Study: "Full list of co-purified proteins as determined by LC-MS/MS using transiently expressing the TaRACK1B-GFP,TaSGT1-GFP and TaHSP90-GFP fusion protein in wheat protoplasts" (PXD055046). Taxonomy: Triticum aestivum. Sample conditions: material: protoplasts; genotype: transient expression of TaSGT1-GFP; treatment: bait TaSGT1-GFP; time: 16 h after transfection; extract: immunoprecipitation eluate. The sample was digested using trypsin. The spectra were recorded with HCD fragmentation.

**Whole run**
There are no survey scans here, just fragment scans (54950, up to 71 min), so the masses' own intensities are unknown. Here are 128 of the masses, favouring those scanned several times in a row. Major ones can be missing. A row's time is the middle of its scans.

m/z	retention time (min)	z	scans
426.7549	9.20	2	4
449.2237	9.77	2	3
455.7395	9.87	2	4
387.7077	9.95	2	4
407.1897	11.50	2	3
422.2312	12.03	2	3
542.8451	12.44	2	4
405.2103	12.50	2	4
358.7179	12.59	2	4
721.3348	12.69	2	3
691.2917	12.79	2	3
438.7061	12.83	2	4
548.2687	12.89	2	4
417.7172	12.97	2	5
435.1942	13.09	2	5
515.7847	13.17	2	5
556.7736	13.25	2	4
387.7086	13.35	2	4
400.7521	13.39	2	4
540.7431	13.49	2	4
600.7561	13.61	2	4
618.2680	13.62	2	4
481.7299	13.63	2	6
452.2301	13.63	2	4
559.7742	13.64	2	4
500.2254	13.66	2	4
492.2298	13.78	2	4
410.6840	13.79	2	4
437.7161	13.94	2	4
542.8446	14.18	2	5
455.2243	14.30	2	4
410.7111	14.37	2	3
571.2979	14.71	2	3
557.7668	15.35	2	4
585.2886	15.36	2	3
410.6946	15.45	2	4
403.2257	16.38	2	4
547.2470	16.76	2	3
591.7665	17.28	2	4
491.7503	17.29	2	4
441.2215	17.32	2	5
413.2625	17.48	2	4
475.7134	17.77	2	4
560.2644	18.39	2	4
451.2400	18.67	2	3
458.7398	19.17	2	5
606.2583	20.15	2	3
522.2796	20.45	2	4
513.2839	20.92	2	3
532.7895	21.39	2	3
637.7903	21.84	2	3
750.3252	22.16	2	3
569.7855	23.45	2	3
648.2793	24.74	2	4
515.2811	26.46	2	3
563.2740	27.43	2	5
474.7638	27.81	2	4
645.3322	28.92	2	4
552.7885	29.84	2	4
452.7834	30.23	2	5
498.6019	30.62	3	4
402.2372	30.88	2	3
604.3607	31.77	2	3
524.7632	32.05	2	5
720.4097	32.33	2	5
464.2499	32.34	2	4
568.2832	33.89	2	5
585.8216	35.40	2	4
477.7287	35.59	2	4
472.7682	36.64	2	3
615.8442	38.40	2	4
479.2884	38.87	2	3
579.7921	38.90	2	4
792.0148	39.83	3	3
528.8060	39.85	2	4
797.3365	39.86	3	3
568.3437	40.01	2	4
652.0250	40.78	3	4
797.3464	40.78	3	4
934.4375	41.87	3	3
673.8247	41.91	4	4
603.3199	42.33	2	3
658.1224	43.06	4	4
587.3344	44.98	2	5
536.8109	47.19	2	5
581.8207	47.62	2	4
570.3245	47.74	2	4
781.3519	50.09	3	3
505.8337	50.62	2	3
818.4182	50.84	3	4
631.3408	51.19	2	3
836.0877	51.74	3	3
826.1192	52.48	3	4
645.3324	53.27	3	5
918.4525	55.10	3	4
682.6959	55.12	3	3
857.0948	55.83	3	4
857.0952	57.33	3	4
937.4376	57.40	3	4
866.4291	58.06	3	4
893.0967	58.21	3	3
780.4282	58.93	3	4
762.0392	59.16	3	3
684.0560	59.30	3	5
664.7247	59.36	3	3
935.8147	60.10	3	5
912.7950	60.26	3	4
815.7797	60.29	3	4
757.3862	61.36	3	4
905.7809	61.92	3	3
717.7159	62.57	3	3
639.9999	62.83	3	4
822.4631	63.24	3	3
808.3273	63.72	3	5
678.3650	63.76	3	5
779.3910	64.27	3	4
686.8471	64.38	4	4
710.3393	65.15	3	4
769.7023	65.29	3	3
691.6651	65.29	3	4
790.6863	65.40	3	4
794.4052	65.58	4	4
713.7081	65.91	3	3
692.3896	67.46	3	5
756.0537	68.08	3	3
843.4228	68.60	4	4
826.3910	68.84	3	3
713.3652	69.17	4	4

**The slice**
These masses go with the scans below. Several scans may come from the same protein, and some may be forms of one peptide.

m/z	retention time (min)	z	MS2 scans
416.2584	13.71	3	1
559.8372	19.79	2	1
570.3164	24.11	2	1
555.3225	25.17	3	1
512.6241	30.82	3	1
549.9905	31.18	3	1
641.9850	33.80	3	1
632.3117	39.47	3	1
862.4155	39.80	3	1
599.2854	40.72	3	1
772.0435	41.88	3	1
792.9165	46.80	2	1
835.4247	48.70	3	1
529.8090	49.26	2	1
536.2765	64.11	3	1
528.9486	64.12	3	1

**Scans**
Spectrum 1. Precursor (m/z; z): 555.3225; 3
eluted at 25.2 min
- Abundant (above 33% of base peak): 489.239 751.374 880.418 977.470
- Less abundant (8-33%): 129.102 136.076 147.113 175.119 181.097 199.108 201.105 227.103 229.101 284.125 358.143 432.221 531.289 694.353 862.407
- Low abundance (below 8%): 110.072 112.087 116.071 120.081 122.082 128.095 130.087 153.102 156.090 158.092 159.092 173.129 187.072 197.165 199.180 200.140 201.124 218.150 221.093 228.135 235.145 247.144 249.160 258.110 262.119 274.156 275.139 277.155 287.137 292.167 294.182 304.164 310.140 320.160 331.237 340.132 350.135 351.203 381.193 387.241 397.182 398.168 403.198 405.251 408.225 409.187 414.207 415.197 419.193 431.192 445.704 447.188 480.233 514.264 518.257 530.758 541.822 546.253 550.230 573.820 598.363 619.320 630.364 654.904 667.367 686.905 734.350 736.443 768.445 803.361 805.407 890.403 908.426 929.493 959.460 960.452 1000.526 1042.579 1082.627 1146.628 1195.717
Sequences that fit:
1. KYLLGTSM[Oxidation]ARPVIAK (prob. 0.90)
Fragment matches:
  112.087 imm R-NH3
  129.102 y1-H2O+
  130.087 y1-NH3+
  136.076 imm Y
  147.113 y1+
  200.140 y2-H2O+
  201.124 y2-NH3+
  218.150 y2+
  274.156 b2-H2O+
  275.139 b2-NH3+
  292.167 b2+
  331.237 y3+
  387.241 b3-H2O+
  405.251 b3+
  541.822 y11-CH4SO++
  573.820 y11++
  598.363 y12-CH4SO++
  630.364 y12++
  654.904 y13-CH4SO++
  667.367 b12++
  686.905 y13++
  1146.628 y11+
  1195.717 y12-CH4SO+

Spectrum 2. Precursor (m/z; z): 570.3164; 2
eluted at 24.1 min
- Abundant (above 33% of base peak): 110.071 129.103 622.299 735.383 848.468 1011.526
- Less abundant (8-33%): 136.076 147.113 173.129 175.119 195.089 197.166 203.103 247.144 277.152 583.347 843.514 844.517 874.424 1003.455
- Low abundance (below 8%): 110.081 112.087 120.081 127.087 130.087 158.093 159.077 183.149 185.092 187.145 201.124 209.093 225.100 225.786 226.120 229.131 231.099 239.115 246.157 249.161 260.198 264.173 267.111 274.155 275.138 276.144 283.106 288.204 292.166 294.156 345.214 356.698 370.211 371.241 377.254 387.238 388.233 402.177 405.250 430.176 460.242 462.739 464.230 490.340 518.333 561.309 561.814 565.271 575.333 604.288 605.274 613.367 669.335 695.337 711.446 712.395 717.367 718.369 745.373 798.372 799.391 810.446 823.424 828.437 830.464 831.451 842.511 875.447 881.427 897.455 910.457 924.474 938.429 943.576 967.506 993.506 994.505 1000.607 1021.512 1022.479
Relative to scan 1, this peptide measures about 524.33 Da lighter. Shared peaks include that scan's b2+ and b3+. Moved by the same mass: that scan's y11+ to 622.299 (y6+ here).
Sequences that fit:
1. KYLLGTSMAR (prob. 0.99)
Fragment matches:
  112.087 imm R-NH3
  136.076 imm Y
  158.093 y1-NH3+
  159.077 int GT
  175.119 y1+
  229.131 y2-NH3+
  246.157 y2+
  264.173 a2+
  274.155 b2-H2O+
  275.138 b2-NH3+
  292.166 b2+
  377.254 a3+
  387.238 b3-H2O+
  405.250 b3+
  464.230 y4+
  490.340 a4+
  518.333 b4+
  561.309 prec-H2O++
  604.288 y6-H2O+
  605.274 y6-NH3+
  622.299 y6+
  717.367 y7-H2O+
  735.383 y7+
  830.464 y8-H2O+
  848.468 y8+
  994.505 y9-NH3+
  1011.526 y9+

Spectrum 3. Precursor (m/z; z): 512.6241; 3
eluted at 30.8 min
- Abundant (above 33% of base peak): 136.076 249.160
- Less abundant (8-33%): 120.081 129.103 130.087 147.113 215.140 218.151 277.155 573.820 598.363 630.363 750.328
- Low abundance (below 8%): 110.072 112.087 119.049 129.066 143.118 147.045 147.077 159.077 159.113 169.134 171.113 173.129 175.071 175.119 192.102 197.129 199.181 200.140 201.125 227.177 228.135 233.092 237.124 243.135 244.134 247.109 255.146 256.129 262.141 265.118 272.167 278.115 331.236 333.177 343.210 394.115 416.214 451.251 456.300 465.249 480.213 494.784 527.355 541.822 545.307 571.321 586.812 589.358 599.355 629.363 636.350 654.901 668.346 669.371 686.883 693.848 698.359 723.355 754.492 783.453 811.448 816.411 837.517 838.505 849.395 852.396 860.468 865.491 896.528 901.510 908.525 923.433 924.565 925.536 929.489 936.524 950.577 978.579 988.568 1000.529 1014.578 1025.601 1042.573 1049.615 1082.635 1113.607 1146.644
Relative to scan 1, the neutral mass is about 128.10 Da lighter. Shared peaks include scan 1's y1+, y2+, y3+, y11+, y11++ and y12++. Moved by the same mass: that scan's b3+ to 277.155 (b2+ here).
Sequences that fit:
1. YLLGTSM[Oxidation]ARPVIAK (prob. 0.99)
Fragment matches:
  112.087 imm R-NH3
  129.103 y1-H2O+
  130.087 y1-NH3+
  136.076 imm Y
  143.118 int LG-CO
  147.113 y1+
  159.077 int GT
  169.134 int PV-CO
  171.113 int LG
  197.129 int PV
  199.181 int LL-CO
  200.140 y2-H2O+
  201.125 y2-NH3+
  218.151 y2+
  227.177 int LL
  249.160 a2+
  277.155 b2+
  331.236 y3+
  494.784 y9++
  527.355 y5+
  541.822 y11-CH4SO++
  545.307 y10++
  573.820 y11++
  598.363 y12-CH4SO++
  630.363 y12++
  754.492 y7+
  924.565 y9-CH4SO+
  988.568 y9+
  1042.573 b10-CH4SO+
  1082.635 y11-CH4SO+
  1146.644 y11+

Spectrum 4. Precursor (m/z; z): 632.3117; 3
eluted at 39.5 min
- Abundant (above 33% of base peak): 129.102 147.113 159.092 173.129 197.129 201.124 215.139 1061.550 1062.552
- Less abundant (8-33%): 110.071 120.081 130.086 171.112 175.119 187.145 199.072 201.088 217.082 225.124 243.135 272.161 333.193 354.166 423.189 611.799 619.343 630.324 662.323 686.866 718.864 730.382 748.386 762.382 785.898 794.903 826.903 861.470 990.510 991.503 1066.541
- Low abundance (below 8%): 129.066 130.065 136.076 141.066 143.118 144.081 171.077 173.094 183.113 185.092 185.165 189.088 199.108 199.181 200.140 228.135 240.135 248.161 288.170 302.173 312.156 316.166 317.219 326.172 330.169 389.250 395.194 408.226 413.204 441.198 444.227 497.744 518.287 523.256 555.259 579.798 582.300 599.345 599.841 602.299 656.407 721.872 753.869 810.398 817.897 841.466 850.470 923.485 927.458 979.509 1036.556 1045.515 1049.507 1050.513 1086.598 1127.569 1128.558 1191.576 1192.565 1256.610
Sequences that fit:
1. ELESLTLDRETM[Oxidation]QWK (prob. 0.99)
Fragment matches:
  129.102 y1-H2O+
  130.086 y1-NH3+
  147.113 y1+
  159.092 imm W
  215.139 a2+
  225.124 b2-H2O+
  243.135 b2+
  302.173 int SLT
  312.156 int LES-H2O
  316.166 y2-NH3+
  330.169 int LES
  333.193 y2+
  354.166 b3-H2O+
  441.198 b4-H2O+
  444.227 y3-NH3+
  497.744 y7++
  523.256 y8-CH4SO++
  555.259 y8++
  579.798 y9-CH4SO++
  611.799 y9++
  630.324 y10-CH4SO++
  662.323 y10++
  686.866 y11-CH4SO++
  718.864 y11++
  730.382 y12-CH4SO++
  753.869 y12-NH3++
  762.382 y12++
  794.903 y13-CH4SO++
  817.897 y13-H2O++
  826.903 y13++
  1045.515 y8-CH4SO+

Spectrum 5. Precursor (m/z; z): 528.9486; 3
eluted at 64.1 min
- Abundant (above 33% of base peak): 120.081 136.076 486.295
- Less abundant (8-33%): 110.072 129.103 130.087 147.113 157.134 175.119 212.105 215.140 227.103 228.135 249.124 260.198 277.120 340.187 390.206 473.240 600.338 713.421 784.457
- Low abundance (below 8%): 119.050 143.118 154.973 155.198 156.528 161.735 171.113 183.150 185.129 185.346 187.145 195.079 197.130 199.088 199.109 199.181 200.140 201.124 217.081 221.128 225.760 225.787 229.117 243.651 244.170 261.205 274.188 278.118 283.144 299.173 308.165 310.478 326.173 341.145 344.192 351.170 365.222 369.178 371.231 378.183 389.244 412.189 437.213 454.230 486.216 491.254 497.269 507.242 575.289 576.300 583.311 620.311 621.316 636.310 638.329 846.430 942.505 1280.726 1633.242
Sequences that fit:
1. FELTFYALNPELK (prob. 0.99)
Fragment matches:
  120.081 imm F
  129.103 y1-H2O+
  130.087 y1-NH3+
  136.076 imm Y
  147.113 y1+
  157.134 int AL-CO
  185.129 int AL
  187.145 int LT-CO
  197.130 int LT-H2O
  199.109 int PE-CO
  200.140 int LN-CO
  212.105 int NP
  215.140 int LT
  227.103 int PE
  228.135 int LN
  243.651 y4++
  249.124 a2+
  260.198 y2+
  277.120 b2+
  299.173 int ALN
  340.187 int PEL
  341.145 int NPE
  371.231 y3-H2O+
  389.244 y3+
  390.206 b3+
  412.189 int TFY
  454.230 int LNPE
  473.240 b4-H2O+
  486.295 y4+
  491.254 b4+
  583.311 y5-NH3+
  600.338 y5+
  620.311 b5-H2O+
  638.329 b5+
  713.421 y6+
  784.457 y7+

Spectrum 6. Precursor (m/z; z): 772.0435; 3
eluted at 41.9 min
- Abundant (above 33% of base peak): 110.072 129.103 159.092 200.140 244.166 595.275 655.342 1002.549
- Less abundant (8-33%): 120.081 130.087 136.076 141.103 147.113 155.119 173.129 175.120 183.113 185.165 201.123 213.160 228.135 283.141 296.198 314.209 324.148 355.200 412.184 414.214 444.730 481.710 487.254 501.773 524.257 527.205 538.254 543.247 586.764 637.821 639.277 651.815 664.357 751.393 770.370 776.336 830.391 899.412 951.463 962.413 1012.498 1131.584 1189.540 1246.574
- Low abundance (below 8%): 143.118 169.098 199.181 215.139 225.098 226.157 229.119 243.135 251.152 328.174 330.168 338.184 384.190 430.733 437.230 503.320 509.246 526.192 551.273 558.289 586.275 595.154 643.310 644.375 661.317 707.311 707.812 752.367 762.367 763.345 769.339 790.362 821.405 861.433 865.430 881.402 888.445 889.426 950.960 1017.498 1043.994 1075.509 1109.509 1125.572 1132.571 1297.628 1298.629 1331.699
Sequences that fit:
1. NLWHLSHEGDILEDPANEPK (prob. 0.99)
Fragment matches:
  110.072 imm H
  129.103 y1-H2O+
  130.087 y1-NH3+
  141.103 int PA-CO
  147.113 y1+
  159.092 imm W
  169.098 int PA
  173.129 int LS-CO
  183.113 int LS-H2O
  200.140 a2+
  201.123 int LS
  215.139 int LE-CO
  225.098 int SH
  226.157 y2-H2O+
  228.135 b2+
  229.119 int DI
  243.135 int LE
  244.166 y2+
  251.152 int HL
  283.141 int PAN
  324.148 int WH
  328.174 y6++
  338.184 int HLS
  355.200 y3-H2O+
  412.184 int PANE
  414.214 b3+
  437.230 int LWH
  444.730 b7++
  487.254 y4+
  509.246 b8++
  551.273 b4+
  558.289 y5+
  586.764 b10-NH3++
  595.275 b10++
  651.815 b11++
  655.342 y6+
  664.357 b5+
  751.393 b6+
  770.370 y7+
  830.391 b14++
  881.402 y8-H2O+
  888.445 b7+
  899.412 y8+
  950.960 y17++
  951.463 y17++ 13C
  1012.498 y9+
  1017.498 b8+
  1043.994 y18++
  1075.509 b19-H2O++
  1125.572 y10+
  1189.540 b10+
  1297.628 y12+
  1298.629 y12+ 13C

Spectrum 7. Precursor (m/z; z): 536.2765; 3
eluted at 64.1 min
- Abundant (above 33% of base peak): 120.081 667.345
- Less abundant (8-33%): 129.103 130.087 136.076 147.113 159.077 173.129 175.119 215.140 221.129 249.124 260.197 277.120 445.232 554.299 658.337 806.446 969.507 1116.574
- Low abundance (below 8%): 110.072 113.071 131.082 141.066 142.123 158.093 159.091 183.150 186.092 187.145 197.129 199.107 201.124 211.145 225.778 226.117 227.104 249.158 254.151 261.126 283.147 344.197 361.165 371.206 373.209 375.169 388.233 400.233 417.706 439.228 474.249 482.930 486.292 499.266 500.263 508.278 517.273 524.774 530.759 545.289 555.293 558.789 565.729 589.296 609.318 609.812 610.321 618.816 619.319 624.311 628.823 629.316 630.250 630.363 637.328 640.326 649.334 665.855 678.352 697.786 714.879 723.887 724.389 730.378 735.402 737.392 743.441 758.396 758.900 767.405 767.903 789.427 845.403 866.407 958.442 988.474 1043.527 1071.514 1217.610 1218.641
Against scan 5, the neutral mass is about 21.98 Da heavier. Recurring here: scan 5's b2+, y1+ and y2+. Moved by the same mass: scan 5's y4+ to 508.278, y6+ to 735.402, y7+ to 806.446.
Sequences that fit:
1. FELTFYALNPELK with a sodium ion in place of a proton (+21.982 Da) (unlocalised) (prob. 0.90)
Fragment matches:
  120.081 imm F
  129.103 y1-H2O+
  130.087 y1-NH3+
  136.076 imm Y
  147.113 y1+
  249.124 a2+
  260.197 y2+
  277.120 b2+
  508.278 y4+
  558.789 y9++
  609.318 y10++
  665.855 y11++
  730.378 y12++
  735.402 y6+
  789.427 y7-NH3+
  806.446 y7+
  969.507 y8+
  1116.574 y9+
  1217.610 y10+

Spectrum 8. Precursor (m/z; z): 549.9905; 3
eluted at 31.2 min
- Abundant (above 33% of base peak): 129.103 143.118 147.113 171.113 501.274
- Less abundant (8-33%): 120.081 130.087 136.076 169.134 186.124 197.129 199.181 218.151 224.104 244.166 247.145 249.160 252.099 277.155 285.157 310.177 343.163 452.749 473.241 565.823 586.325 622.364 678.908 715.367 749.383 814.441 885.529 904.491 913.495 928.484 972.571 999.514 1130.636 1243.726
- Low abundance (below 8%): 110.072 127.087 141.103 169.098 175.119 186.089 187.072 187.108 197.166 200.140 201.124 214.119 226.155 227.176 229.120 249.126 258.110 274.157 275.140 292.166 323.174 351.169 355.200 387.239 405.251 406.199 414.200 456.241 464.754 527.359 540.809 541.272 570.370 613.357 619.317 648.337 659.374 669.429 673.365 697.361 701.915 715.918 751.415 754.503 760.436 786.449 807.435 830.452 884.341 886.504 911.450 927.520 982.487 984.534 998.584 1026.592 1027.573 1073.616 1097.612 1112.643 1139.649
Relative to scan 1, this peptide measures about 16.00 Da lighter. Shared peaks include scan 1's b2+, b3+, y1+ and y2+. Shifted by that mass, divided by the ion's charge: that scan's b12++ to 659.374, y11+ to 1130.636, y11++ to 565.823, y12++ to 622.364, y13++ to 678.908.
Sequences that fit:
1. KYLLGTSMARPVIAK (prob. 0.99)
Fragment matches:
  129.103 y1-H2O+
  130.087 y1-NH3+
  136.076 imm Y
  147.113 y1+
  200.140 y2-H2O+
  201.124 y2-NH3+
  218.151 y2+
  274.157 b2-H2O+
  275.140 b2-NH3+
  292.166 b2+
  387.239 b3-H2O+
  405.251 b3+
  456.241 int MARP
  527.359 y5+
  565.823 y11++
  613.357 y12-H2O++
  622.364 y12++
  659.374 b12++
  678.908 y13++
  715.918 b13++
  754.503 y7+
  760.436 y14++
  885.529 y8+
  972.571 y9+
  1073.616 y10+
  1130.636 y11+
  1243.726 y12+

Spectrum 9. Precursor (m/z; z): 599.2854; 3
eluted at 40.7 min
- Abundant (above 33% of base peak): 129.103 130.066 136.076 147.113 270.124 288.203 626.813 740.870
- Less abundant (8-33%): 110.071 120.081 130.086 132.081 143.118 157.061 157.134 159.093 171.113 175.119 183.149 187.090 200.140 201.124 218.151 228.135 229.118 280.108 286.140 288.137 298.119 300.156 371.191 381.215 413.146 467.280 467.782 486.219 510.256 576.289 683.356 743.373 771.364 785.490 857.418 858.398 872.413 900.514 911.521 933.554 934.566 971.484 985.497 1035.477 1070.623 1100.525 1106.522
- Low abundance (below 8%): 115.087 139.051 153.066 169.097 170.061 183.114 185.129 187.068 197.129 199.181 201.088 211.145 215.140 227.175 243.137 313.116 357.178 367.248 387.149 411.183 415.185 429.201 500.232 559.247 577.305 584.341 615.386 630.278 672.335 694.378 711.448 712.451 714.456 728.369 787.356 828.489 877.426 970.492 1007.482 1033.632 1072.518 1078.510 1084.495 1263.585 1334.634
Sequences that fit:
1. EWDITGREDAIEYAK (prob. 0.99)
Fragment matches:
  129.103 y1-H2O+
  130.086 y1-NH3+
  136.076 imm Y
  147.113 y1+
  159.093 imm W
  200.140 y2-H2O+
  201.124 y2-NH3+
  218.151 y2+
  288.137 a2+
  298.119 b2-H2O+
  300.156 int DAI
  381.215 y3+
  413.146 b3-H2O+
  429.201 int EDAI
  510.256 y4+
  576.289 y10++
  626.813 y11++
  683.356 y12++
  694.378 y6+
  740.870 y13++

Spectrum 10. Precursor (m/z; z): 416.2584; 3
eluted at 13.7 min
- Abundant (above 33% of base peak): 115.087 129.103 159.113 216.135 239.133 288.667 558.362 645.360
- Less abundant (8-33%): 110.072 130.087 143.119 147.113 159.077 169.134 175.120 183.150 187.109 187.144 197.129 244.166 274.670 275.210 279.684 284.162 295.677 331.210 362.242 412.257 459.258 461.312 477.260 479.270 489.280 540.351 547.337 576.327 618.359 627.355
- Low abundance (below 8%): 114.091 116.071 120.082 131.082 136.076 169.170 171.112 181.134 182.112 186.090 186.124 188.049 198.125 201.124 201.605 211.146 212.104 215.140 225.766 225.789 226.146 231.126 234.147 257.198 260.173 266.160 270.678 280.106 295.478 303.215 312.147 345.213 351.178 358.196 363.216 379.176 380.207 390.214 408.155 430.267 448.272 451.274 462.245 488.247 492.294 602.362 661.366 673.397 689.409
Sequences that fit:
1. KHNVPIPVSKK (prob. 0.99)
Fragment matches:
  110.072 imm H
  129.103 y1-H2O+
  130.087 y1-NH3+
  147.113 y1+
  257.198 y2-H2O+
  266.160 b2+
  270.678 y5-H2O++
  275.210 y2+
  279.684 y5++
  284.162 int PVS
  288.667 b5++
  345.213 b6++
  351.178 int HNV
  362.242 y3+
  380.207 b3+
  412.257 int PVSK
  461.312 y4+
  462.245 b4-NH3+
  479.270 b4+
  540.351 y5-H2O+
  558.362 y5+
  576.327 b5+
  689.409 b6+

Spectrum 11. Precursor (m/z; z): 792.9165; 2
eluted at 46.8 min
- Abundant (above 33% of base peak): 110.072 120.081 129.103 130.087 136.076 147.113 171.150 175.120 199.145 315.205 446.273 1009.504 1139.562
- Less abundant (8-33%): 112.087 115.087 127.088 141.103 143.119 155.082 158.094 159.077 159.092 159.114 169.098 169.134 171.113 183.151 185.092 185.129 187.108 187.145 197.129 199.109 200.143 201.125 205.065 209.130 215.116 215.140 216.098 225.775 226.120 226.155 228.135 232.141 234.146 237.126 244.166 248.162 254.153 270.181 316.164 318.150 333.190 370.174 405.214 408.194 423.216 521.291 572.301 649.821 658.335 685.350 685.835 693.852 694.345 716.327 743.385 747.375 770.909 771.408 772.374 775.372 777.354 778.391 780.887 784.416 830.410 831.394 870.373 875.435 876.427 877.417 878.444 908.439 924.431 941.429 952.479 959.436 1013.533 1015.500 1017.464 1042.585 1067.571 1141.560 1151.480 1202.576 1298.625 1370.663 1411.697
Sequences that fit:
1. VVAPWREWDITGR (prob. 0.99)
Fragment matches:
  112.087 imm R-NH3
  158.094 y1-NH3+
  159.092 imm W
  171.150 a2+
  175.120 y1+
  199.145 b2+
  215.116 y2-NH3+
  232.141 y2+
  270.181 b3+
  316.164 y3-NH3+
  333.190 y3+
  446.273 y4+
  649.821 y10-NH3++
  658.335 y10++
  693.852 y11++
  743.385 y12++
  747.375 y6+
  784.416 prec-NH3++
  876.427 y7+
  1015.500 y8-NH3+
  1139.562 b9+
  1298.625 y10-NH3+

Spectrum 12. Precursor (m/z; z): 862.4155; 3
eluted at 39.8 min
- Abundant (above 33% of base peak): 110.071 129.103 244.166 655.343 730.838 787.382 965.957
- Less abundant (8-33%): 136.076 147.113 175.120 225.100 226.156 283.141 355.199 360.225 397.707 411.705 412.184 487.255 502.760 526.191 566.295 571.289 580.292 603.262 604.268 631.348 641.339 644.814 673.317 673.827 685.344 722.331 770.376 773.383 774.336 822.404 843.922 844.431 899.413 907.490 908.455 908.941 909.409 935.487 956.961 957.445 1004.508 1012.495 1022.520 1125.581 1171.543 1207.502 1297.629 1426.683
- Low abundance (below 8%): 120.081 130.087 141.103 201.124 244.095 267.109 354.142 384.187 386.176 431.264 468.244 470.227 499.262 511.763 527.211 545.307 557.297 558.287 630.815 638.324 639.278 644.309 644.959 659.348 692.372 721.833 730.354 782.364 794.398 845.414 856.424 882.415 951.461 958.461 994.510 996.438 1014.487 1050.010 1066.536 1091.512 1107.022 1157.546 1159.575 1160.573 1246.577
Relative to scan 6, this peptide measures about 271.12 Da heavier. Shared peaks include that scan's y4+, y5+, y6+, y7+, y8+, y9+, y10+ and y12+. Moved by the same mass: scan 6's b2+ to 499.262 (b4+ here), b3+ to 685.344 (b5+ here), b4+ to 822.404 (b6+ here), b5+ to 935.487 (b7+ here), b6+ to 1022.520 (b8+ here).
Sequences that fit:
1. DRNLWHLSHEGDILEDPANEPK (prob. 0.99)
Fragment matches:
  110.071 imm H
  129.103 y1-H2O+
  130.087 y1-NH3+
  147.113 y1+
  201.124 int LS
  225.100 int SH
  226.156 y2-H2O+
  244.095 int NE
  244.166 y2+
  267.109 int HE
  283.141 int PAN
  354.142 int SHE
  355.199 y3-H2O+
  386.176 b3+
  411.705 b6++
  412.184 int PANE
  468.244 b7++
  470.227 y4-NH3+
  487.255 y4+
  499.262 b4+
  502.760 b8-H2O++
  511.763 b8++
  558.287 y5+
  571.289 b9-H2O++
  580.292 b9++
  644.814 b10++
  655.343 y6+
  673.317 b11++
  685.344 b5+
  721.833 b12-H2O++
  722.331 b12-NH3++
  730.838 b12++
  770.376 y7+
  782.364 y14++
  787.382 b13++
  822.404 b6+
  843.922 b14++
  844.431 b14++ 13C
  856.424 prec-H2O+++
  899.413 y8+
  907.490 a7+
  908.455 b15++
  935.487 b7+
  956.961 b16-H2O++
  957.445 b16-NH3++
  965.957 b16++
  1004.508 b8-H2O+
  1012.495 y9+
  1014.487 b17++
  1022.520 b8+
  1050.010 b18++
  1107.022 b19++
  1125.581 y10+
  1159.575 b9+
  1160.573 b9+ 13C
  1171.543 b20++
  1297.629 y12+
  1426.683 y13+

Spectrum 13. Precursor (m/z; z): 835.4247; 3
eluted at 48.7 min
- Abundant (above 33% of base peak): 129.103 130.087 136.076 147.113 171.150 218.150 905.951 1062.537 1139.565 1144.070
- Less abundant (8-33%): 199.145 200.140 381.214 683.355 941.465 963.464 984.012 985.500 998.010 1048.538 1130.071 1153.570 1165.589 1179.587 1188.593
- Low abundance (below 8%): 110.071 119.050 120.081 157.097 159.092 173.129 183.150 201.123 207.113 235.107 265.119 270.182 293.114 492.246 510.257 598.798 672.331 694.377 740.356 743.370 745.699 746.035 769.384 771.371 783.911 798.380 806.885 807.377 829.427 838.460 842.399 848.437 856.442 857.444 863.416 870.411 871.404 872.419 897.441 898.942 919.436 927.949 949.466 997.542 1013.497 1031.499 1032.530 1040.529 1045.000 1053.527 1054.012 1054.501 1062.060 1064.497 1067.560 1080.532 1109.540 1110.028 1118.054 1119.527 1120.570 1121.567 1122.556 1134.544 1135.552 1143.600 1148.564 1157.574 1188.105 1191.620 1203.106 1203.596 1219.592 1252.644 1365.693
Against scan 9, this peptide measures about 708.42 Da heavier. Recurring here: scan 9's y1+, y2+, y3+, y4+, y6+ and y12++.
Sequences that fit:
1. VVAPWREWDITGREDAIEYAK (prob. 0.99)
Fragment matches:
  129.103 y1-H2O+
  130.087 y1-NH3+
  136.076 imm Y
  147.113 y1+
  159.092 imm W
  171.150 a2+
  199.145 b2+
  200.140 y2-H2O+
  201.123 y2-NH3+
  207.113 int YA-CO
  218.150 y2+
  235.107 int YA
  265.119 int EY-CO
  270.182 b3+
  293.114 int EY
  381.214 y3+
  492.246 y4-H2O+
  510.257 y4+
  683.355 y12++
  694.377 y6+
  745.699 y18+++
  746.035 y18+++ 13C
  769.384 y19+++
  783.911 b13++
  829.427 prec-H2O+++
  838.460 b7+
  848.437 b14++
  897.441 b15-NH3++
  905.951 b15++
  941.465 b16++
  998.010 b17++
  1053.527 b18-H2O++
  1054.012 b18-NH3++
  1062.537 b18++
  1109.540 y18-NH3++
  1118.054 y18++
  1121.567 b9-H2O+
  1134.544 y10-NH3+
  1135.552 b19-NH3++
  1139.565 b9+
  1144.070 b19++
  1153.570 y19++
  1179.587 b20++
  1203.106 y20++
  1252.644 b10+
  1365.693 y12+

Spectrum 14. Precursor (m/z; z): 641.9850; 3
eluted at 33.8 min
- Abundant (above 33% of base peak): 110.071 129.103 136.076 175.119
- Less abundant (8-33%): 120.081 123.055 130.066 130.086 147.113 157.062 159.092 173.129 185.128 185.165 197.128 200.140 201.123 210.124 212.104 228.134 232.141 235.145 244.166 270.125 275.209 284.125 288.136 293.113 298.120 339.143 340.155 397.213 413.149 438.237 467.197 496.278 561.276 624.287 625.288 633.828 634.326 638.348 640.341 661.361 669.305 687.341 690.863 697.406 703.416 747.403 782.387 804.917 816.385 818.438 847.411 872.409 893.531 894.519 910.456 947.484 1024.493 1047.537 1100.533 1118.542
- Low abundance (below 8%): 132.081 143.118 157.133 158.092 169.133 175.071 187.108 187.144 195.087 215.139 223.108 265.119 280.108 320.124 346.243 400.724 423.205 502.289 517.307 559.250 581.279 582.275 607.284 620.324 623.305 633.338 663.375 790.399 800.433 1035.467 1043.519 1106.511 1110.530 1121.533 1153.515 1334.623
Compared with scan 9, this peptide measures about 128.10 Da heavier. The peaks in common include scan 9's y1+. Moved by the same mass, divided by the ion's charge: scan 9's y2+ to 346.243 (y3+ here), y4+ to 638.348 (y5+ here), y10++ to 640.341 (y11++ here), y11++ to 690.863 (y12++ here), y12++ to 747.403 (y13++ here).
Sequences that fit:
1. EWDITGREDAIEYAKK (prob. 0.98)
Fragment matches:
  129.103 y1-H2O+
  130.086 y1-NH3+
  136.076 imm Y
  147.113 y1+
  159.092 imm W
  275.209 y2+
  288.136 a2+
  298.120 b2-H2O+
  346.243 y3+
  413.149 b3-H2O+
  638.348 y5+
  640.341 y11++
  690.863 y12++
  747.403 y13++
  804.917 y14++

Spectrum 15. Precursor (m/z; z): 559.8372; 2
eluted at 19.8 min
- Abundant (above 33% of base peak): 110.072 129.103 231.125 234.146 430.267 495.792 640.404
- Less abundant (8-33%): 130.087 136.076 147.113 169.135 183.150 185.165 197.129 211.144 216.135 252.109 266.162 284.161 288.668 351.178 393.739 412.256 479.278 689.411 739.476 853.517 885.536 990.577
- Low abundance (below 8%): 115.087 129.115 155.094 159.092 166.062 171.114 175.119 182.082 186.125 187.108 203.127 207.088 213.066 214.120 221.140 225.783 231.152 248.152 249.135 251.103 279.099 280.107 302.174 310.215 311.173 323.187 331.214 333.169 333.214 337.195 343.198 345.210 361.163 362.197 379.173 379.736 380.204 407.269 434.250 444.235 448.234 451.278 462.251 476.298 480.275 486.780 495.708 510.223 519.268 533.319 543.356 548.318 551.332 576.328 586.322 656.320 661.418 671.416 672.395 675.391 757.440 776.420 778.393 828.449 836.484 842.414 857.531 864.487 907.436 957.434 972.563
Compared with scan 10, the neutral mass is about 128.09 Da lighter. The peaks in common include scan 10's b2+, b3+, b4+, b5+, b5++, b6+, b6++ and y1+. Moved by the same mass: that scan's y3+ to 234.146 (y2+ here), y4+ to 333.214 (y3+ here), y5+ to 430.267 (y4+ here).
Sequences that fit:
1. KHNVPIPVSK (prob. 0.99)
Fragment matches:
  110.072 imm H
  129.103 y1-H2O+
  130.087 y1-NH3+
  147.113 y1+
  169.135 int VP-CO
  183.150 int PI-CO
  186.125 int NV-CO
  187.108 int VS
  197.129 int VP
  211.144 int PI
  214.120 int NV
  216.135 y2-H2O+
  234.146 y2+
  248.152 b2-H2O+
  249.135 b2-NH3+
  252.109 int HN
  266.162 b2+
  284.161 int PVS
  288.668 b5++
  310.215 int VPI
  311.173 int NVP
  333.214 y3+
  345.210 b6++
  351.178 int HNV
  362.197 b3-H2O+
  380.204 b3+
  393.739 b7++
  407.269 int VPIP
  412.256 y4-H2O+
  430.267 y4+
  448.234 int HNVP
  451.278 a4+
  462.251 b4-NH3+
  479.278 b4+
  495.792 y9++
  543.356 y5+
  551.332 prec-NH3++
  576.328 b5+
  640.404 y6+
  661.418 a6+
  689.411 b6+
  739.476 y7+
  836.484 y8-NH3+
  853.517 y8+
  885.536 b8+
  972.563 b9+
  990.577 y9+

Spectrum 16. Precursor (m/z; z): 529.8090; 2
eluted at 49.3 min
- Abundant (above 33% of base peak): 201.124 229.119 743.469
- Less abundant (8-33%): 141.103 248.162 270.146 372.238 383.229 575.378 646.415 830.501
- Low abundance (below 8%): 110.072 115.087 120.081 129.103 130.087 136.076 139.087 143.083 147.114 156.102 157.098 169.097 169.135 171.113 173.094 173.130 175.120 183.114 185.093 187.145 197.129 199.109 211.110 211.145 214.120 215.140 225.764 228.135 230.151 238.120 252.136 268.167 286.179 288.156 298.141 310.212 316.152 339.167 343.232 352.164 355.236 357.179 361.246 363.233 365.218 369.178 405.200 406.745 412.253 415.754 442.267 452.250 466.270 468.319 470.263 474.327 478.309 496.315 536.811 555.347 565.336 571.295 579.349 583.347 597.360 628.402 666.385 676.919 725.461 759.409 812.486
Sequences that fit:
1. DLSPATLLTK (prob. 0.99)
Fragment matches:
  129.103 y1-H2O+
  130.087 y1-NH3+
  141.103 int PA-CO
  147.114 y1+
  157.098 int SP-CO
  169.097 int PA
  173.094 int AT
  185.093 int SP
  187.145 int TL-CO
  197.129 int TL-H2O
  201.124 a2+
  211.110 b2-H2O+
  215.140 int TL
  229.119 b2+
  230.151 y2-H2O+
  248.162 y2+
  252.136 int PAT-H2O
  268.167 int ATL-H2O
  270.146 int PAT
  286.179 int ATL
  288.156 a3+
  298.141 b3-H2O+
  316.152 b3+
  343.232 y3-H2O+
  357.179 int SPAT
  361.246 y3+
  363.233 y7-H2O++
  372.238 y7++
  383.229 int PATL
  406.745 y8-H2O++
  415.754 y8++
  474.327 y4+
  496.315 int PATLL
  575.378 y5+
  597.360 int PATLLT
  628.402 y6-H2O+
  646.415 y6+
  725.461 y7-H2O+
  743.469 y7+
  812.486 y8-H2O+
  830.501 y8+

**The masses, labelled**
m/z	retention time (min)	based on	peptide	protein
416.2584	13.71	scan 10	KHNVPIPVSKK	argininosuccinate synthase (A0A3B5ZVJ2)
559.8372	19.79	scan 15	KHNVPIPVSK	argininosuccinate synthase (A0A3B5ZVJ2)
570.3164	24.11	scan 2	KYLLGTSMAR	argininosuccinate synthase (A0A3B5ZVJ2)
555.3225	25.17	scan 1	KYLLGTSM[Oxidation]ARPVIAK	argininosuccinate synthase (A0A3B5ZVJ2)
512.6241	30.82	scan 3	YLLGTSM[Oxidation]ARPVIAK	argininosuccinate synthase (A0A3B5ZVJ2)
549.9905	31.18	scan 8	KYLLGTSMARPVIAK	argininosuccinate synthase (A0A3B5ZVJ2)
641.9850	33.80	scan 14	EWDITGREDAIEYAKK	argininosuccinate synthase (A0A3B5ZVJ2)
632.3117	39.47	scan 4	ELESLTLDRETM[Oxidation]QWK	argininosuccinate synthase (A0A3B5ZVJ2)
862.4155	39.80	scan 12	DRNLWHLSHEGDILEDPANEPK	argininosuccinate synthase (A0A3B5ZVJ2)
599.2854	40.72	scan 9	EWDITGREDAIEYAK	argininosuccinate synthase (A0A3B5ZVJ2)
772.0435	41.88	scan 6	NLWHLSHEGDILEDPANEPK	argininosuccinate synthase (A0A3B5ZVJ2)
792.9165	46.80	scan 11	VVAPWREWDITGR	argininosuccinate synthase (A0A3B5ZVJ2)
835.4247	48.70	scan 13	VVAPWREWDITGREDAIEYAK	argininosuccinate synthase (A0A3B5ZVJ2)
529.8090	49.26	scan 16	DLSPATLLTK	argininosuccinate synthase (A0A3B5ZVJ2)
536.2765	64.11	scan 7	FELTFYALNPELK, carrying a sodium ion in place of a proton (+21.982 Da) at an undetermined site	argininosuccinate synthase (A0A3B5ZVJ2)
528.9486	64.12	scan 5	FELTFYALNPELK	argininosuccinate synthase (A0A3B5ZVJ2)

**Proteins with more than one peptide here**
- Scans 1, 2, 3, 4, 5, 6, 7, 8, 9, 10, 11, 12, 13, 14, 15 and 16: 14 peptides of argininosuccinate synthase (LOC123181902, A0A3B5ZVJ2). These scans cover residues 161-175, 203-247, 253-274, 310-319 and 362-376 of its 475 residues.